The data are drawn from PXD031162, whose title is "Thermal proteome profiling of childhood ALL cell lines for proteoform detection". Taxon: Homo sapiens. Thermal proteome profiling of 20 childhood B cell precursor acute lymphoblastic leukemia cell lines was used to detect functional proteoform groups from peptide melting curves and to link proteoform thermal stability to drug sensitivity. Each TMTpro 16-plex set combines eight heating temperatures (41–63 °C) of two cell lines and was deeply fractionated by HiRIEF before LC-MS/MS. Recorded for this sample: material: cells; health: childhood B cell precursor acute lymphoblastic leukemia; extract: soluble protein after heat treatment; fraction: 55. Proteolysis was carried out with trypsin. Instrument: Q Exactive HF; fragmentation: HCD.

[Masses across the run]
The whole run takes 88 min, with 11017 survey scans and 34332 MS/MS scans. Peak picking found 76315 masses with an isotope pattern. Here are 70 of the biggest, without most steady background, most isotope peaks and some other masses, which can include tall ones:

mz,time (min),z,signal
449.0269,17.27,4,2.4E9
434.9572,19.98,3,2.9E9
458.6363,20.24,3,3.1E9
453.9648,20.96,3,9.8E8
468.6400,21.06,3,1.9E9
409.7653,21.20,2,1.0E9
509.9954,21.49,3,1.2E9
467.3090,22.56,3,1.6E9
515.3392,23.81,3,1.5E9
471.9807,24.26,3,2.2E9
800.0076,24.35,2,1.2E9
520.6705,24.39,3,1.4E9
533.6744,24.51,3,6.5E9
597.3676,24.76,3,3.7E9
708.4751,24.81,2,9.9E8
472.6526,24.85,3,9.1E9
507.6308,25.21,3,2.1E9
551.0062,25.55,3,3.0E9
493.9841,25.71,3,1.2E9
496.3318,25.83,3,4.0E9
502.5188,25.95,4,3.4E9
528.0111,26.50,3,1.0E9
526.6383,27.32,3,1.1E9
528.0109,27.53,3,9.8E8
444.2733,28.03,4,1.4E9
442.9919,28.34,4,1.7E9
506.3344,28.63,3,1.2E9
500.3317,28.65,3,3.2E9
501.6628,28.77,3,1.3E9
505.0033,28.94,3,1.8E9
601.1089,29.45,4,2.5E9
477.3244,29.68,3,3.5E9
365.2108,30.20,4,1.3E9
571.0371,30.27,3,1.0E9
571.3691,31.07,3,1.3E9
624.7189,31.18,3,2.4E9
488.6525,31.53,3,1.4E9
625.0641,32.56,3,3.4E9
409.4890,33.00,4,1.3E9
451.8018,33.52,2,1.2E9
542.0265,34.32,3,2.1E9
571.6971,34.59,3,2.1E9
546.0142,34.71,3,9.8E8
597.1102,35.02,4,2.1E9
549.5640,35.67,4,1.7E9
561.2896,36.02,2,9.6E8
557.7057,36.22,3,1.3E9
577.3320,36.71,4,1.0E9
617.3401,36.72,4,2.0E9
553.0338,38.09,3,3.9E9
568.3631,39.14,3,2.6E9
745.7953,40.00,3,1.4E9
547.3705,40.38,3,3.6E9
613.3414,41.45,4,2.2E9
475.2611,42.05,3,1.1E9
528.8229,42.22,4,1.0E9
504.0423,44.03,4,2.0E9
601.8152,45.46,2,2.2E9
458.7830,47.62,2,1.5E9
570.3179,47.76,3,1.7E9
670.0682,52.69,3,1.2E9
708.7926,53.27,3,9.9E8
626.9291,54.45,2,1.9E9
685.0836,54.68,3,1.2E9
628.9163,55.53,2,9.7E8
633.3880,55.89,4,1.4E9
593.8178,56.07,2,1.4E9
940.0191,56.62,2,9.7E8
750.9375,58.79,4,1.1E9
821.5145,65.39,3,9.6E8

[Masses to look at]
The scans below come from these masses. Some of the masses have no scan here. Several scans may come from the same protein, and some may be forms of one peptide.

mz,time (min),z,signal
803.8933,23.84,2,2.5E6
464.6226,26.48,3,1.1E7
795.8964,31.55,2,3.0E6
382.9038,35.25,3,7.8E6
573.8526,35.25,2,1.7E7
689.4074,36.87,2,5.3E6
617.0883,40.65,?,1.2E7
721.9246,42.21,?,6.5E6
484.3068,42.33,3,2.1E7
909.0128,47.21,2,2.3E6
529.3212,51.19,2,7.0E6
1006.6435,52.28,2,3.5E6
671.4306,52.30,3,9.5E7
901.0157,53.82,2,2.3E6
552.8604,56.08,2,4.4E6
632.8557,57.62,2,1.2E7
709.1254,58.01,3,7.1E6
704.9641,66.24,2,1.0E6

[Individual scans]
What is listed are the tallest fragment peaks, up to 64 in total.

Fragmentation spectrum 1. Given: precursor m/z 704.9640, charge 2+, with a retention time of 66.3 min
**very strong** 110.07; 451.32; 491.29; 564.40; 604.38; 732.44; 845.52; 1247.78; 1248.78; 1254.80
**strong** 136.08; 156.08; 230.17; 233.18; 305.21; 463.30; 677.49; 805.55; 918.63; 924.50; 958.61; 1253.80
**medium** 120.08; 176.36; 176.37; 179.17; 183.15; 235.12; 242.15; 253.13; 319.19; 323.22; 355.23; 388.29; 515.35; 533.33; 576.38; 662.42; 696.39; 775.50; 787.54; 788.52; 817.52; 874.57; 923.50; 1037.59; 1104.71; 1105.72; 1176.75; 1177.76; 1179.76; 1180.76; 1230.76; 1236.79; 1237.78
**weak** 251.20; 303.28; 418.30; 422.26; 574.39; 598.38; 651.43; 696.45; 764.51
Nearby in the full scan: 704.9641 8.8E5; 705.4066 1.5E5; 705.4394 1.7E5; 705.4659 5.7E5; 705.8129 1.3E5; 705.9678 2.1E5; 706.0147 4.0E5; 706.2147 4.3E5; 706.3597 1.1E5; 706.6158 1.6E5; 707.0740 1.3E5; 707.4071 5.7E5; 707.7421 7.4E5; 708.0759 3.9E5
Marked peaks: 491.29 b1 | 451.32 y1 | 732.44 b4 | 564.40 y2 | 845.52 b5 | 604.38 b2 | 305.21 tag ion | 677.49 y3 | 463.30 a1 | 918.63 y6 | 805.55 y5 | 958.61 b6 | 788.52 y5-NH3 | 817.52 a5 | 576.38 a2 | 355.23 internal LAGL | 242.15 internal LAG | 696.45 precursor-NH3^2+
Possible sequences:
1. [TMTpro]-WLAGLLK[TMTpro]: strong, 90%

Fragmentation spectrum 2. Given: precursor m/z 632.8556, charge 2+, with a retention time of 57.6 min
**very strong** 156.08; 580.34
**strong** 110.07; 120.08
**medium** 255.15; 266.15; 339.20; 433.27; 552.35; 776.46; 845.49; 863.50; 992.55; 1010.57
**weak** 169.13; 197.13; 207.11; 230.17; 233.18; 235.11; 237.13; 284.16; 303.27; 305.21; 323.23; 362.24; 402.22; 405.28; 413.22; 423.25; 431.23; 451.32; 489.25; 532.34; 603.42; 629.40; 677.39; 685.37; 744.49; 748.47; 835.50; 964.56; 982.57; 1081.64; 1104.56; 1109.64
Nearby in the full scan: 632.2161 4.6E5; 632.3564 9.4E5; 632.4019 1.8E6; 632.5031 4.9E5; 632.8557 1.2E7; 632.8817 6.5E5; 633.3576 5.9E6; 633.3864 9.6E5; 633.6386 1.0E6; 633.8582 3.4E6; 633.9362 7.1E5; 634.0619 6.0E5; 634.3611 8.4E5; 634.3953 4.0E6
Marked peaks: 156.08 y1 | 580.34 b3 | 110.07 immonium H | 120.08 immonium F | 433.27 b2 | 863.50 b6 | 255.15 y2 | 776.46 b5 | 845.49 b6-H2O | 266.15 internal PVS-H2O | 552.35 a3 | 1010.57 b7 | 992.55 b7-H2O | 982.57 a7 | 284.16 internal PVS | 362.24 b1 | 748.47 a5 | 685.37 y6 | 237.13 y2-H2O | 489.25 y4 | 405.28 a2 | 1109.64 b8 | 197.13 internal PV | 235.11 internal SF | 305.21 tag ion | 402.22 y3 | 431.23 internal FPVS | 207.11 internal SF-CO | 677.39 b4 | 169.13 internal PV-CO | 835.50 a6 | 1081.64 a8
Possible sequences:
1. [TMTpro]-GAFPVSFVH: very strong, 99%

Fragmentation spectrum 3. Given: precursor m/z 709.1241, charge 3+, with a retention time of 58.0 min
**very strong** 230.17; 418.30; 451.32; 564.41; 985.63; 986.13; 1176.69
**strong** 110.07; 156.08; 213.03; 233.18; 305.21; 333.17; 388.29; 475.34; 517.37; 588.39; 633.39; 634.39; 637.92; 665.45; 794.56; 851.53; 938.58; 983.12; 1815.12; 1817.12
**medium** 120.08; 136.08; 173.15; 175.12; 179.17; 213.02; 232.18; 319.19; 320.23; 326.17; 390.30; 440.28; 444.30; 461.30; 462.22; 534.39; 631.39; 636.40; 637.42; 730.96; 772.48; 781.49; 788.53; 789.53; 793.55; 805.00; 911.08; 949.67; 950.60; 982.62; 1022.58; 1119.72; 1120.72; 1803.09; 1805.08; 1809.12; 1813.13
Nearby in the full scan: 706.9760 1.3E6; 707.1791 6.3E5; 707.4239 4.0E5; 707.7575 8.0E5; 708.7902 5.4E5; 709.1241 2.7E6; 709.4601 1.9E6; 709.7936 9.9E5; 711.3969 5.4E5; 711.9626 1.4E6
Marked peaks: 451.32 y1 | 418.30 b1 | 1176.69 y7 | 564.41 y2 | 475.34 b3^2+ | 665.45 y3 | 851.53 y4 | 517.37 b2 | 305.21 tag ion | 588.39 b5^2+ | 637.92 b6^2+ | 781.49 b8^2+ | 390.30 a1 | 949.67 b3 | 805.00 y8^2+ | 730.96 b7^2+ | 950.60 y5 | 772.48 b8-H2O^2+ | 326.17 internal PEV
Possible sequences:
1. [TMTpro]-LVK[TMTpro]PEVWTLK[TMTpro]: very strong, 99%

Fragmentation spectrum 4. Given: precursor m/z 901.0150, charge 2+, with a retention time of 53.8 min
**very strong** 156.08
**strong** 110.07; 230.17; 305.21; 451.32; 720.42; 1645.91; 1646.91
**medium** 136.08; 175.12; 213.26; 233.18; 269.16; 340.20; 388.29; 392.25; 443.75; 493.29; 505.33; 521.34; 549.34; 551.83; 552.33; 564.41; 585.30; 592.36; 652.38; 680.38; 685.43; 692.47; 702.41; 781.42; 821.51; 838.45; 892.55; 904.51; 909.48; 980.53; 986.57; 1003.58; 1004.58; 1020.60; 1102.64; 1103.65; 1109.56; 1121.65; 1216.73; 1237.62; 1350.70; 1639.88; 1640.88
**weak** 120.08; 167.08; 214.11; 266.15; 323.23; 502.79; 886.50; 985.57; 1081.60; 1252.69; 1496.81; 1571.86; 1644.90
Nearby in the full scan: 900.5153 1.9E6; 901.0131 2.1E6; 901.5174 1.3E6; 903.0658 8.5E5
Marked peaks: 451.32 y1 | 305.21 tag ion | 549.34 b2 | 680.38 b3 | 1103.65 y8-H2O | 1109.56 b8 | 909.48 b6 | 552.33 y8-H2O^2+ | 564.41 y2 | 1121.65 y8 | 1020.60 y7 | 1237.62 b9 | 1003.58 y7-NH3 | 980.53 b7 | 781.42 b4 | 892.55 y5 | 1350.70 b10 | 521.34 a2 | 838.45 b5 | 821.51 y4 | 652.38 a3 | 1252.69 y9 | 120.08 immonium F
Possible sequences:
1. [TMTpro]-PFMTGAAEQIK[TMTpro]: very strong, 99%

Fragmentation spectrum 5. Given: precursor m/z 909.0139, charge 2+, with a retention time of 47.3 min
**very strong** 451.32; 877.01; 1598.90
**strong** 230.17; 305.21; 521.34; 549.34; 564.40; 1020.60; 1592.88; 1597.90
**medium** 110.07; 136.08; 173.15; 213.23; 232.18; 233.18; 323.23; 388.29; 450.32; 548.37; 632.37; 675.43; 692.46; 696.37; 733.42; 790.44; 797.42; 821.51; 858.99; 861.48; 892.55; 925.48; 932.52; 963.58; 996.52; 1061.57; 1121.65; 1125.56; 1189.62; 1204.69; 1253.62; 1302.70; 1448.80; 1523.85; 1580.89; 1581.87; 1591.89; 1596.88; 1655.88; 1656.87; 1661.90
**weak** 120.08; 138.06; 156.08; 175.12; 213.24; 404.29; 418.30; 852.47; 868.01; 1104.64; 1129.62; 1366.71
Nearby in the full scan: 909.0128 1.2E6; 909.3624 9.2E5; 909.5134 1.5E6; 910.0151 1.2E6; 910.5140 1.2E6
Compared with scan 4, the neutral mass is about 16.00 Da heavier. Recurring here: scan 4's b2, y1, y2, y4, y5, y7 and y8. Shifted by that mass: scan 4's b3 to 696.37, b4 to 797.42, b6 to 925.48, b7 to 996.52, b8 to 1125.56.
Marked peaks: 877.01 precursor-CH4SO^2+ | 451.32 y1 | 521.34 a2 | 305.21 tag ion | 1020.60 y7 | 549.34 b2 | 564.40 y2 | 692.46 y3 | 1189.62 b9-CH4SO | 632.37 b3-CH4SO | 861.48 b6-CH4SO | 1061.57 b8-CH4SO | 892.55 y5 | 821.51 y4 | 932.52 b7-CH4SO | 1121.65 y8 | 1302.70 b10-CH4SO | 925.48 b6 | 1125.56 b8 | 1253.62 b9 | 733.42 b4-CH4SO | 790.44 b5-CH4SO | 696.37 b3 | 963.58 y6 | 996.52 b7 | 1204.69 y9-CH4SO | 797.42 b4 | 675.43 y3-NH3 | 1366.71 b10 | 120.08 immonium F
Possible sequences:
1. [TMTpro]-PFM[Oxidation]TGAAEQIK[TMTpro]: very strong, 99%

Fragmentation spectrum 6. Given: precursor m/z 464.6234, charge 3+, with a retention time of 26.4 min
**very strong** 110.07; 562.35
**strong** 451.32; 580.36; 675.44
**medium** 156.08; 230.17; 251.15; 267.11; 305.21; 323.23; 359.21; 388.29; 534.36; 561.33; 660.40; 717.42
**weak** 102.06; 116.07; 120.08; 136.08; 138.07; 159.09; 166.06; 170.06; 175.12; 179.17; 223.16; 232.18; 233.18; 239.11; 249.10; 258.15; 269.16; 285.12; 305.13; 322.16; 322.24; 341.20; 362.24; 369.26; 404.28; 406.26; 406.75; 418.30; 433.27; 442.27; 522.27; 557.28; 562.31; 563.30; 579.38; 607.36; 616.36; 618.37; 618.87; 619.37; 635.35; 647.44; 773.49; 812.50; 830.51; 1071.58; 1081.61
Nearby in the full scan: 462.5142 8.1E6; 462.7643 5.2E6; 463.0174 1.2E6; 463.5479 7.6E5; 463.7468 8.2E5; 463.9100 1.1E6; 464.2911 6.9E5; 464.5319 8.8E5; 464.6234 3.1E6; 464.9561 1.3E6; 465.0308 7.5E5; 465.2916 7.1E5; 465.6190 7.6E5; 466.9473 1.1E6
Marked peaks: 110.07 immonium H | 562.35 b3 | 451.32 y1 | 675.44 b4 | 580.36 y2 | 359.21 y3^2+ | 534.36 a3 | 717.42 y3 | 305.21 tag ion | 267.11 internal HE | 251.15 internal IH | 647.44 a4 | 406.26 b1 | 406.75 b5^2+ | 239.11 internal HE-CO | 249.10 internal HE-H2O | 830.51 y4 | 223.16 internal IH-CO | 812.50 b5 | 102.06 immonium E
Possible sequences:
1. [TMTpro]-TGVIHEK[TMTpro]: very strong, 98%

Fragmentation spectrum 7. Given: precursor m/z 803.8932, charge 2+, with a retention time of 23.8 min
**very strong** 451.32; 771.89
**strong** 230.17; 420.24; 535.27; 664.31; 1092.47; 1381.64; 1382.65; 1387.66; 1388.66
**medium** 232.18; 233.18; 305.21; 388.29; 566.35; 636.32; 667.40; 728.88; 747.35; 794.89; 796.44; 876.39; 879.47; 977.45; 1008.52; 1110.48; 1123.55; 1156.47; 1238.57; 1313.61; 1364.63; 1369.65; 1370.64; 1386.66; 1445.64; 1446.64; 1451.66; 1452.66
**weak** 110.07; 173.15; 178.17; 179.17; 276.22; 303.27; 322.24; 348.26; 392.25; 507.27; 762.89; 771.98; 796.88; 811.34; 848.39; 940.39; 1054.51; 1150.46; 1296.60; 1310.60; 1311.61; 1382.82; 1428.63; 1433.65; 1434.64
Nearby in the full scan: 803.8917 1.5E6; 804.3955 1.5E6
Marked peaks: 771.89 precursor-CH4SO^2+ | 451.32 y1 | 535.27 b2 | 420.24 b1 | 1092.47 b7-CH4SO | 664.31 b3 | 667.40 y3 | 305.21 tag ion | 566.35 y2 | 1008.52 y6-CH4SO | 636.32 a3 | 876.39 b5-CH4SO | 879.47 y5-CH4SO | 1123.55 y7-CH4SO | 1156.47 b7 | 747.35 b4-CH4SO | 796.44 y4 | 794.89 precursor-H2O^2+ | 977.45 b6-CH4SO | 507.27 a2 | 392.25 a1 | 940.39 b5 | 1054.51 y6-H2O | 811.34 b4
Possible sequences:
1. [TMTpro]-DDEM[Oxidation]ETDK[TMTpro]: very strong, 99%

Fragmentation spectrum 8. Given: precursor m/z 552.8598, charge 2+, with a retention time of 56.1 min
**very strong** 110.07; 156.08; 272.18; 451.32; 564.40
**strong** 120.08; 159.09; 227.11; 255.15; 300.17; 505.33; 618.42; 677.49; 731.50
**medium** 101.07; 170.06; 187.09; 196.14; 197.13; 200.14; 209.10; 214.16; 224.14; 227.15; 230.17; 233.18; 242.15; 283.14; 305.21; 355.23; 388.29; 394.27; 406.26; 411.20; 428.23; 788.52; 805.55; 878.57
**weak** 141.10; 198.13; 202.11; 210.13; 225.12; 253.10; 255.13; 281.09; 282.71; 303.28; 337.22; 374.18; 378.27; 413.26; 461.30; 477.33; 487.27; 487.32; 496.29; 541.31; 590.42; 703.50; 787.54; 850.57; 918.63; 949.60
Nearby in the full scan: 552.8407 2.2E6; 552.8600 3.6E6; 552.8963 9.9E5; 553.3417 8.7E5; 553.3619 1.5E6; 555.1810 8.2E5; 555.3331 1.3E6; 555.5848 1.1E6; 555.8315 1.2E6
Against scan 1, this peptide measures about 304.21 Da lighter. Recurring here: that scan's y1, y2, y3, y5 and y6. Shifted by that mass: scan 1's b2 to 300.17, b4 to 428.23, b5 to 541.31.
Marked peaks: 451.32 y1 | 272.18 a2 | 564.40 y2 | 677.49 y3 | 159.09 immonium W | 300.17 b2 | 428.23 b4 | 242.15 internal LAG | 805.55 y5 | 788.52 y5-NH3 | 305.21 tag ion | 355.23 internal LAGL | 918.63 y6 | 541.31 b5
Possible sequences:
1. WLAGLLK[TMTpro]: very strong, 98%

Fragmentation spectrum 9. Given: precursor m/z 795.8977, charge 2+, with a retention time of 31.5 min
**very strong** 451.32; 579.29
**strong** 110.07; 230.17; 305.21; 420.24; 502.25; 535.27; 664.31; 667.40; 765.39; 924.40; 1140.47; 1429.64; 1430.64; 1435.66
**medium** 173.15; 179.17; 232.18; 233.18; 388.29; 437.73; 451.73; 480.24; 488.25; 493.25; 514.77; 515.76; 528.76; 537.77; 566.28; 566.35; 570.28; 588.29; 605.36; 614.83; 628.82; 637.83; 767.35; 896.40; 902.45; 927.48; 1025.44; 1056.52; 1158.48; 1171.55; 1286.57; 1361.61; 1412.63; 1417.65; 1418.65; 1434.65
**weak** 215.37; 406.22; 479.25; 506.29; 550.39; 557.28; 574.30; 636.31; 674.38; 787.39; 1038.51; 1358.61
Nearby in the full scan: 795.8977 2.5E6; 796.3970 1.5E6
Compared with scan 7, the neutral mass is about 15.99 Da lighter. Recurring here: scan 7's b1, b2, b3, y1, y2 and y3. Shifted by that mass: that scan's b5 to 924.40, b7 to 1140.47.
Marked peaks: 451.32 y1 | 535.27 b2 | 1140.47 b7 | 924.40 b5 | 664.31 b3 | 420.24 b1 | 667.40 y3 | 305.21 tag ion | 528.76 y6^2+ | 566.35 y2 | 1056.52 y6 | 927.48 y5 | 1171.55 y7 | 1025.44 b6 | 896.40 a5 | 636.31 a3 | 1038.51 y6-H2O
Possible sequences:
1. [TMTpro]-DDEMETDK[TMTpro]: very strong, 99%

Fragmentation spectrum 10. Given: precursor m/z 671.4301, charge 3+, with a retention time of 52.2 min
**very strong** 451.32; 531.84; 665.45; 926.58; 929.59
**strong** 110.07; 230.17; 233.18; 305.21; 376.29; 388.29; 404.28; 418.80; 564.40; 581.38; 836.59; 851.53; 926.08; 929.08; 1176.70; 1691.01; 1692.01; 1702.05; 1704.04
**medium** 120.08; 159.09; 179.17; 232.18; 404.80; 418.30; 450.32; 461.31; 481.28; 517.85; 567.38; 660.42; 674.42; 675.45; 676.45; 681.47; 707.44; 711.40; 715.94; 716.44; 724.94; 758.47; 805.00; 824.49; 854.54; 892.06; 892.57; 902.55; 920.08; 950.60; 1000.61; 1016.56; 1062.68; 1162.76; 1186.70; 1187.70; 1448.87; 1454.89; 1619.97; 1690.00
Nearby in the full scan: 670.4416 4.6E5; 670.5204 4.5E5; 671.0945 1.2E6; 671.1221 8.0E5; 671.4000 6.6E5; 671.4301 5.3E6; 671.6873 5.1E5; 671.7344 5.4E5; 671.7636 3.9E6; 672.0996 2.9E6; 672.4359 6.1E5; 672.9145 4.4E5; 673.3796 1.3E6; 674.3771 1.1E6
Relative to scan 3, the neutral mass is about 113.08 Da lighter. Shared peaks include that scan's y1, y2, y3, y4, y5, y7 and y8^2+. Shifted by that mass, divided by the ion's charge: scan 3's b2 to 404.28 (b1 here), b3 to 836.59 (b2 here), b3^2+ to 418.80 (b2^2+ here), b5^2+ to 531.84 (b4^2+ here), b6^2+ to 581.38 (b5^2+ here).
Marked peaks: 451.32 y1 | 665.45 y3 | 531.84 b4^2+ | 404.28 b1 | 1176.70 y7 | 564.40 y2 | 851.53 y4 | 305.21 tag ion | 581.38 b5^2+ | 418.80 b2^2+ | 836.59 b2 | 376.29 a1 | 724.94 b7^2+ | 805.00 y8^2+ | 674.42 b6^2+ | 950.60 y5 | 1062.68 b4 | 1448.87 b7 | 159.09 immonium W | 716.44 b7-H2O^2+ M+1 | 758.47 internal K[TMTpro]PEV | 715.94 b7-H2O^2+
Possible sequences:
1. [TMTpro]-VK[TMTpro]PEVWTLK[TMTpro]: very strong, 99%

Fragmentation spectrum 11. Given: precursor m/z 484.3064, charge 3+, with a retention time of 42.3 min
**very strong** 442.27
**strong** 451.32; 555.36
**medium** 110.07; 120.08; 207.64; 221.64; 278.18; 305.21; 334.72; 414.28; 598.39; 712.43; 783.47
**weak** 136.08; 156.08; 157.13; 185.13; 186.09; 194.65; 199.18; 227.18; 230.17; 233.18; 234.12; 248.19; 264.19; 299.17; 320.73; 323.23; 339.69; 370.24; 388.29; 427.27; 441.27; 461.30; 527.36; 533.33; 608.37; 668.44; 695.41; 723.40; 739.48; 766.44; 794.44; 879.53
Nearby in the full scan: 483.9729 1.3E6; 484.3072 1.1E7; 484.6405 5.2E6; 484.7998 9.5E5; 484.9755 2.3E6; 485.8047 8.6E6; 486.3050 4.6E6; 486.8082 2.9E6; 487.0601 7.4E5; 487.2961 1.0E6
Marked peaks: 442.27 b1 | 451.32 y1 | 555.36 b2 | 414.28 a1 | 221.64 b1^2+ | 278.18 b2^2+ | 598.39 y2 | 305.21 tag ion | 712.43 y3 | 120.08 immonium F | 110.07 immonium H | 783.47 y4 | 334.72 b3^2+ | 527.36 a2 | 695.41 y3-NH3 | 766.44 y4-NH3 | 668.44 b3 | 370.24 b4^2+ | 186.09 internal AN | 157.13 internal LA-CO | 185.13 internal LA | 199.18 internal IL-CO | 739.48 b4 | 427.27 b5^2+ | 299.17 internal LAN | 227.18 internal IL | 879.53 y5-NH3
Possible sequences:
1. [TMTpro]-HILANFK[TMTpro]: very strong, 99%

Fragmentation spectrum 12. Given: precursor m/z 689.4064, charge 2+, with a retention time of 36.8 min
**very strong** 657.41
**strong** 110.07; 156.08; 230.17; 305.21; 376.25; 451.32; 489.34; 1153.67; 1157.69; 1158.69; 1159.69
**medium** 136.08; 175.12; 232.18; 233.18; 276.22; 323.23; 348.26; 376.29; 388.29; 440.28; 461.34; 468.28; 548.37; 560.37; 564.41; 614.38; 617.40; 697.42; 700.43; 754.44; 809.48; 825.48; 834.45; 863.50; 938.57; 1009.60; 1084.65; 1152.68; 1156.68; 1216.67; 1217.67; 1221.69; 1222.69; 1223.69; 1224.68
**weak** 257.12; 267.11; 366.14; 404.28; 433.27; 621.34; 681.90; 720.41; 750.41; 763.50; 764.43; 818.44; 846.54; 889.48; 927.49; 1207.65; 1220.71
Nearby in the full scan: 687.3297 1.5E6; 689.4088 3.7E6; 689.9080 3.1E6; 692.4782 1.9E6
Marked peaks: 657.41 precursor-CH4SO^2+ | 376.25 b1 | 451.32 y1 | 489.34 b2 | 305.21 tag ion | 825.48 y5-CH4SO | 560.37 b3 | 348.26 a1 | 754.44 y4-CH4SO | 614.38 y2 | 617.40 b4 | 938.57 y6-CH4SO | 863.50 b6-CH4SO | 461.34 a2 | 136.08 immonium Y | 697.42 y3-CH4SO | 700.43 b5-CH4SO | 818.44 y4 | 889.48 y5 | 764.43 b5 | 927.49 b6
Possible sequences:
1. [TMTpro]-AIAGM[Oxidation]YK[TMTpro]: strong, 95%

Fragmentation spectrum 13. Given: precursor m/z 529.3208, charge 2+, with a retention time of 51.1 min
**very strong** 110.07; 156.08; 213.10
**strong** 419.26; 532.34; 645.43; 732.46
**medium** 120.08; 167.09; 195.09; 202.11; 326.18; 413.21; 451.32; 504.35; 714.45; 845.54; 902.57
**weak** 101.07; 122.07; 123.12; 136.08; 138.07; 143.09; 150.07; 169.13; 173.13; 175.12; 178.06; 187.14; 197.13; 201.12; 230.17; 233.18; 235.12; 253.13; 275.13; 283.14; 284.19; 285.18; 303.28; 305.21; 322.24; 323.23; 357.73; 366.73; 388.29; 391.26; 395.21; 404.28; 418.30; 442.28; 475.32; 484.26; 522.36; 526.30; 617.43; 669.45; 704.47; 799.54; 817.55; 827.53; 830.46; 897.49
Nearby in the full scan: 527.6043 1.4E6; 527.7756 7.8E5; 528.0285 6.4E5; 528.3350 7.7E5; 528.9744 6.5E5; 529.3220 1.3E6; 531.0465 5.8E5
Marked peaks: 156.08 y1 | 110.07 immonium H | 213.10 y2 | 532.34 b2 | 732.46 b4 | 645.43 b3 | 419.26 b1 | 714.45 b4-H2O | 195.09 y2-H2O | 504.35 a2 | 902.57 b6 | 413.21 y4 | 326.18 y3 | 845.54 b5 | 305.21 tag ion | 827.53 b5-H2O | 617.43 a3 | 704.47 a4 | 817.55 a5 | 526.30 y5 | 201.12 internal LS | 138.07 y1-H2O | 173.13 internal LS-CO | 391.26 a1 | 395.21 y4-H2O
Possible sequences:
1. [TMTpro]-NLLSLGH: very strong, 99%

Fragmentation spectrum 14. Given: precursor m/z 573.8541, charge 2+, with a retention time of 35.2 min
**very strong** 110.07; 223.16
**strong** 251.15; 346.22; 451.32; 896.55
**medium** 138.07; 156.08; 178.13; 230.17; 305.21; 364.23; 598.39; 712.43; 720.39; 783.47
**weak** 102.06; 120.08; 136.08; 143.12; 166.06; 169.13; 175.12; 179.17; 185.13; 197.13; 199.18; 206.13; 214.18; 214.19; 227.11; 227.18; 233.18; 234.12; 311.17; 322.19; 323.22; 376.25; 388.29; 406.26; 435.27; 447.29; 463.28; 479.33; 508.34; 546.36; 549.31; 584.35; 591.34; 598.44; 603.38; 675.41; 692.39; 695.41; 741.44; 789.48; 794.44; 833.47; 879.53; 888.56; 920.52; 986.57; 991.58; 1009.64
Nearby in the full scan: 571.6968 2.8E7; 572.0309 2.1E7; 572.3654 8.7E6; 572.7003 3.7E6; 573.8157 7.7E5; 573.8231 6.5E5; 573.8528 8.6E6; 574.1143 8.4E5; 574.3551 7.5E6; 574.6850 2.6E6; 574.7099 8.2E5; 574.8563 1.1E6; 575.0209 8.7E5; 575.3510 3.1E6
Relative to scan 11, the neutral mass is about 304.20 Da lighter. Recurring here: that scan's y1, y2, y3 and y4. Moved by the same mass: that scan's b2 to 251.15, b3 to 364.23, b4 to 435.27.
Marked peaks: 223.16 a2 | 110.07 immonium H | 251.15 b2 | 346.22 b3-H2O | 896.55 y5 | 451.32 y1 | 783.47 y4 | 712.43 y3 | 598.39 y2 | 305.21 tag ion | 364.23 b3 | 435.27 b4 | 1009.64 y6 | 199.18 internal IL-CO | 879.53 y5-NH3 | 227.18 internal IL | 120.08 immonium F | 695.41 y3-NH3 | 549.31 b5 | 185.13 internal LA
Possible sequences:
1. HILANFK[TMTpro]: very strong, 99%

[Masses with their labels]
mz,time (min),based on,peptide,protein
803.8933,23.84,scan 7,[TMTpro]-DDEM[Oxidation]ETDK[TMTpro],PSME2
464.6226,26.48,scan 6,[TMTpro]-TGVIHEK[TMTpro],PRRC1
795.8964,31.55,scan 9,[TMTpro]-DDEMETDK[TMTpro],PSME2
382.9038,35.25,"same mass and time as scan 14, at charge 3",HILANFK[TMTpro],TPT1 (or a close relative)
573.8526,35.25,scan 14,HILANFK[TMTpro],TPT1 (or a close relative)
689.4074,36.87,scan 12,[TMTpro]-AIAGM[Oxidation]YK[TMTpro],PRRC1
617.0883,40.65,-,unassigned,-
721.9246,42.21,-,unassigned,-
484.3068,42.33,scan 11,[TMTpro]-HILANFK[TMTpro],TPT1 (or a close relative)
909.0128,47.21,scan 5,[TMTpro]-PFM[Oxidation]TGAAEQIK[TMTpro],TPT1 (or a close relative)
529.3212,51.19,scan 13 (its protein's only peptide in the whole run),[TMTpro]-NLLSLGH,CSTF1 (rests on one peptide)
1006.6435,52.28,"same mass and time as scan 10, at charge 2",[TMTpro]-VK[TMTpro]PEVWTLK[TMTpro],PSME2
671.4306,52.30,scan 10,[TMTpro]-VK[TMTpro]PEVWTLK[TMTpro],PSME2
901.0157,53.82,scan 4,[TMTpro]-PFMTGAAEQIK[TMTpro],TPT1 (or a close relative)
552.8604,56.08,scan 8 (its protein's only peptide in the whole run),WLAGLLK[TMTpro],LGSN (rests on one peptide)
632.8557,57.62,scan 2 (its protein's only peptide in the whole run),[TMTpro]-GAFPVSFVH,ASAP2 (rests on one peptide)
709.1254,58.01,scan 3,[TMTpro]-LVK[TMTpro]PEVWTLK[TMTpro],PSME2
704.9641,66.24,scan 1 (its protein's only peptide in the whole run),[TMTpro]-WLAGLLK[TMTpro],LGSN (rests on one peptide)

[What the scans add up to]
- Scans 3, 7, 9 and 10: 3 peptides of Proteasome activator complex subunit 2 (PSME2, Q9UL46). These scans cover residues 75-82 and 106-115 of its 239 residues.
- Scans 4, 5, 11 and 14: 2 peptides of Translationally-controlled tumor protein (TPT1, P13693). These scans cover residues 113-130 of its 172 residues. Each could also come from a close relative.
- Scans 6 and 12: 2 peptides of Protein PRRC1 (PRRC1, Q96M27). These scans cover residues 319-325 and 431-437 of its 445 residues.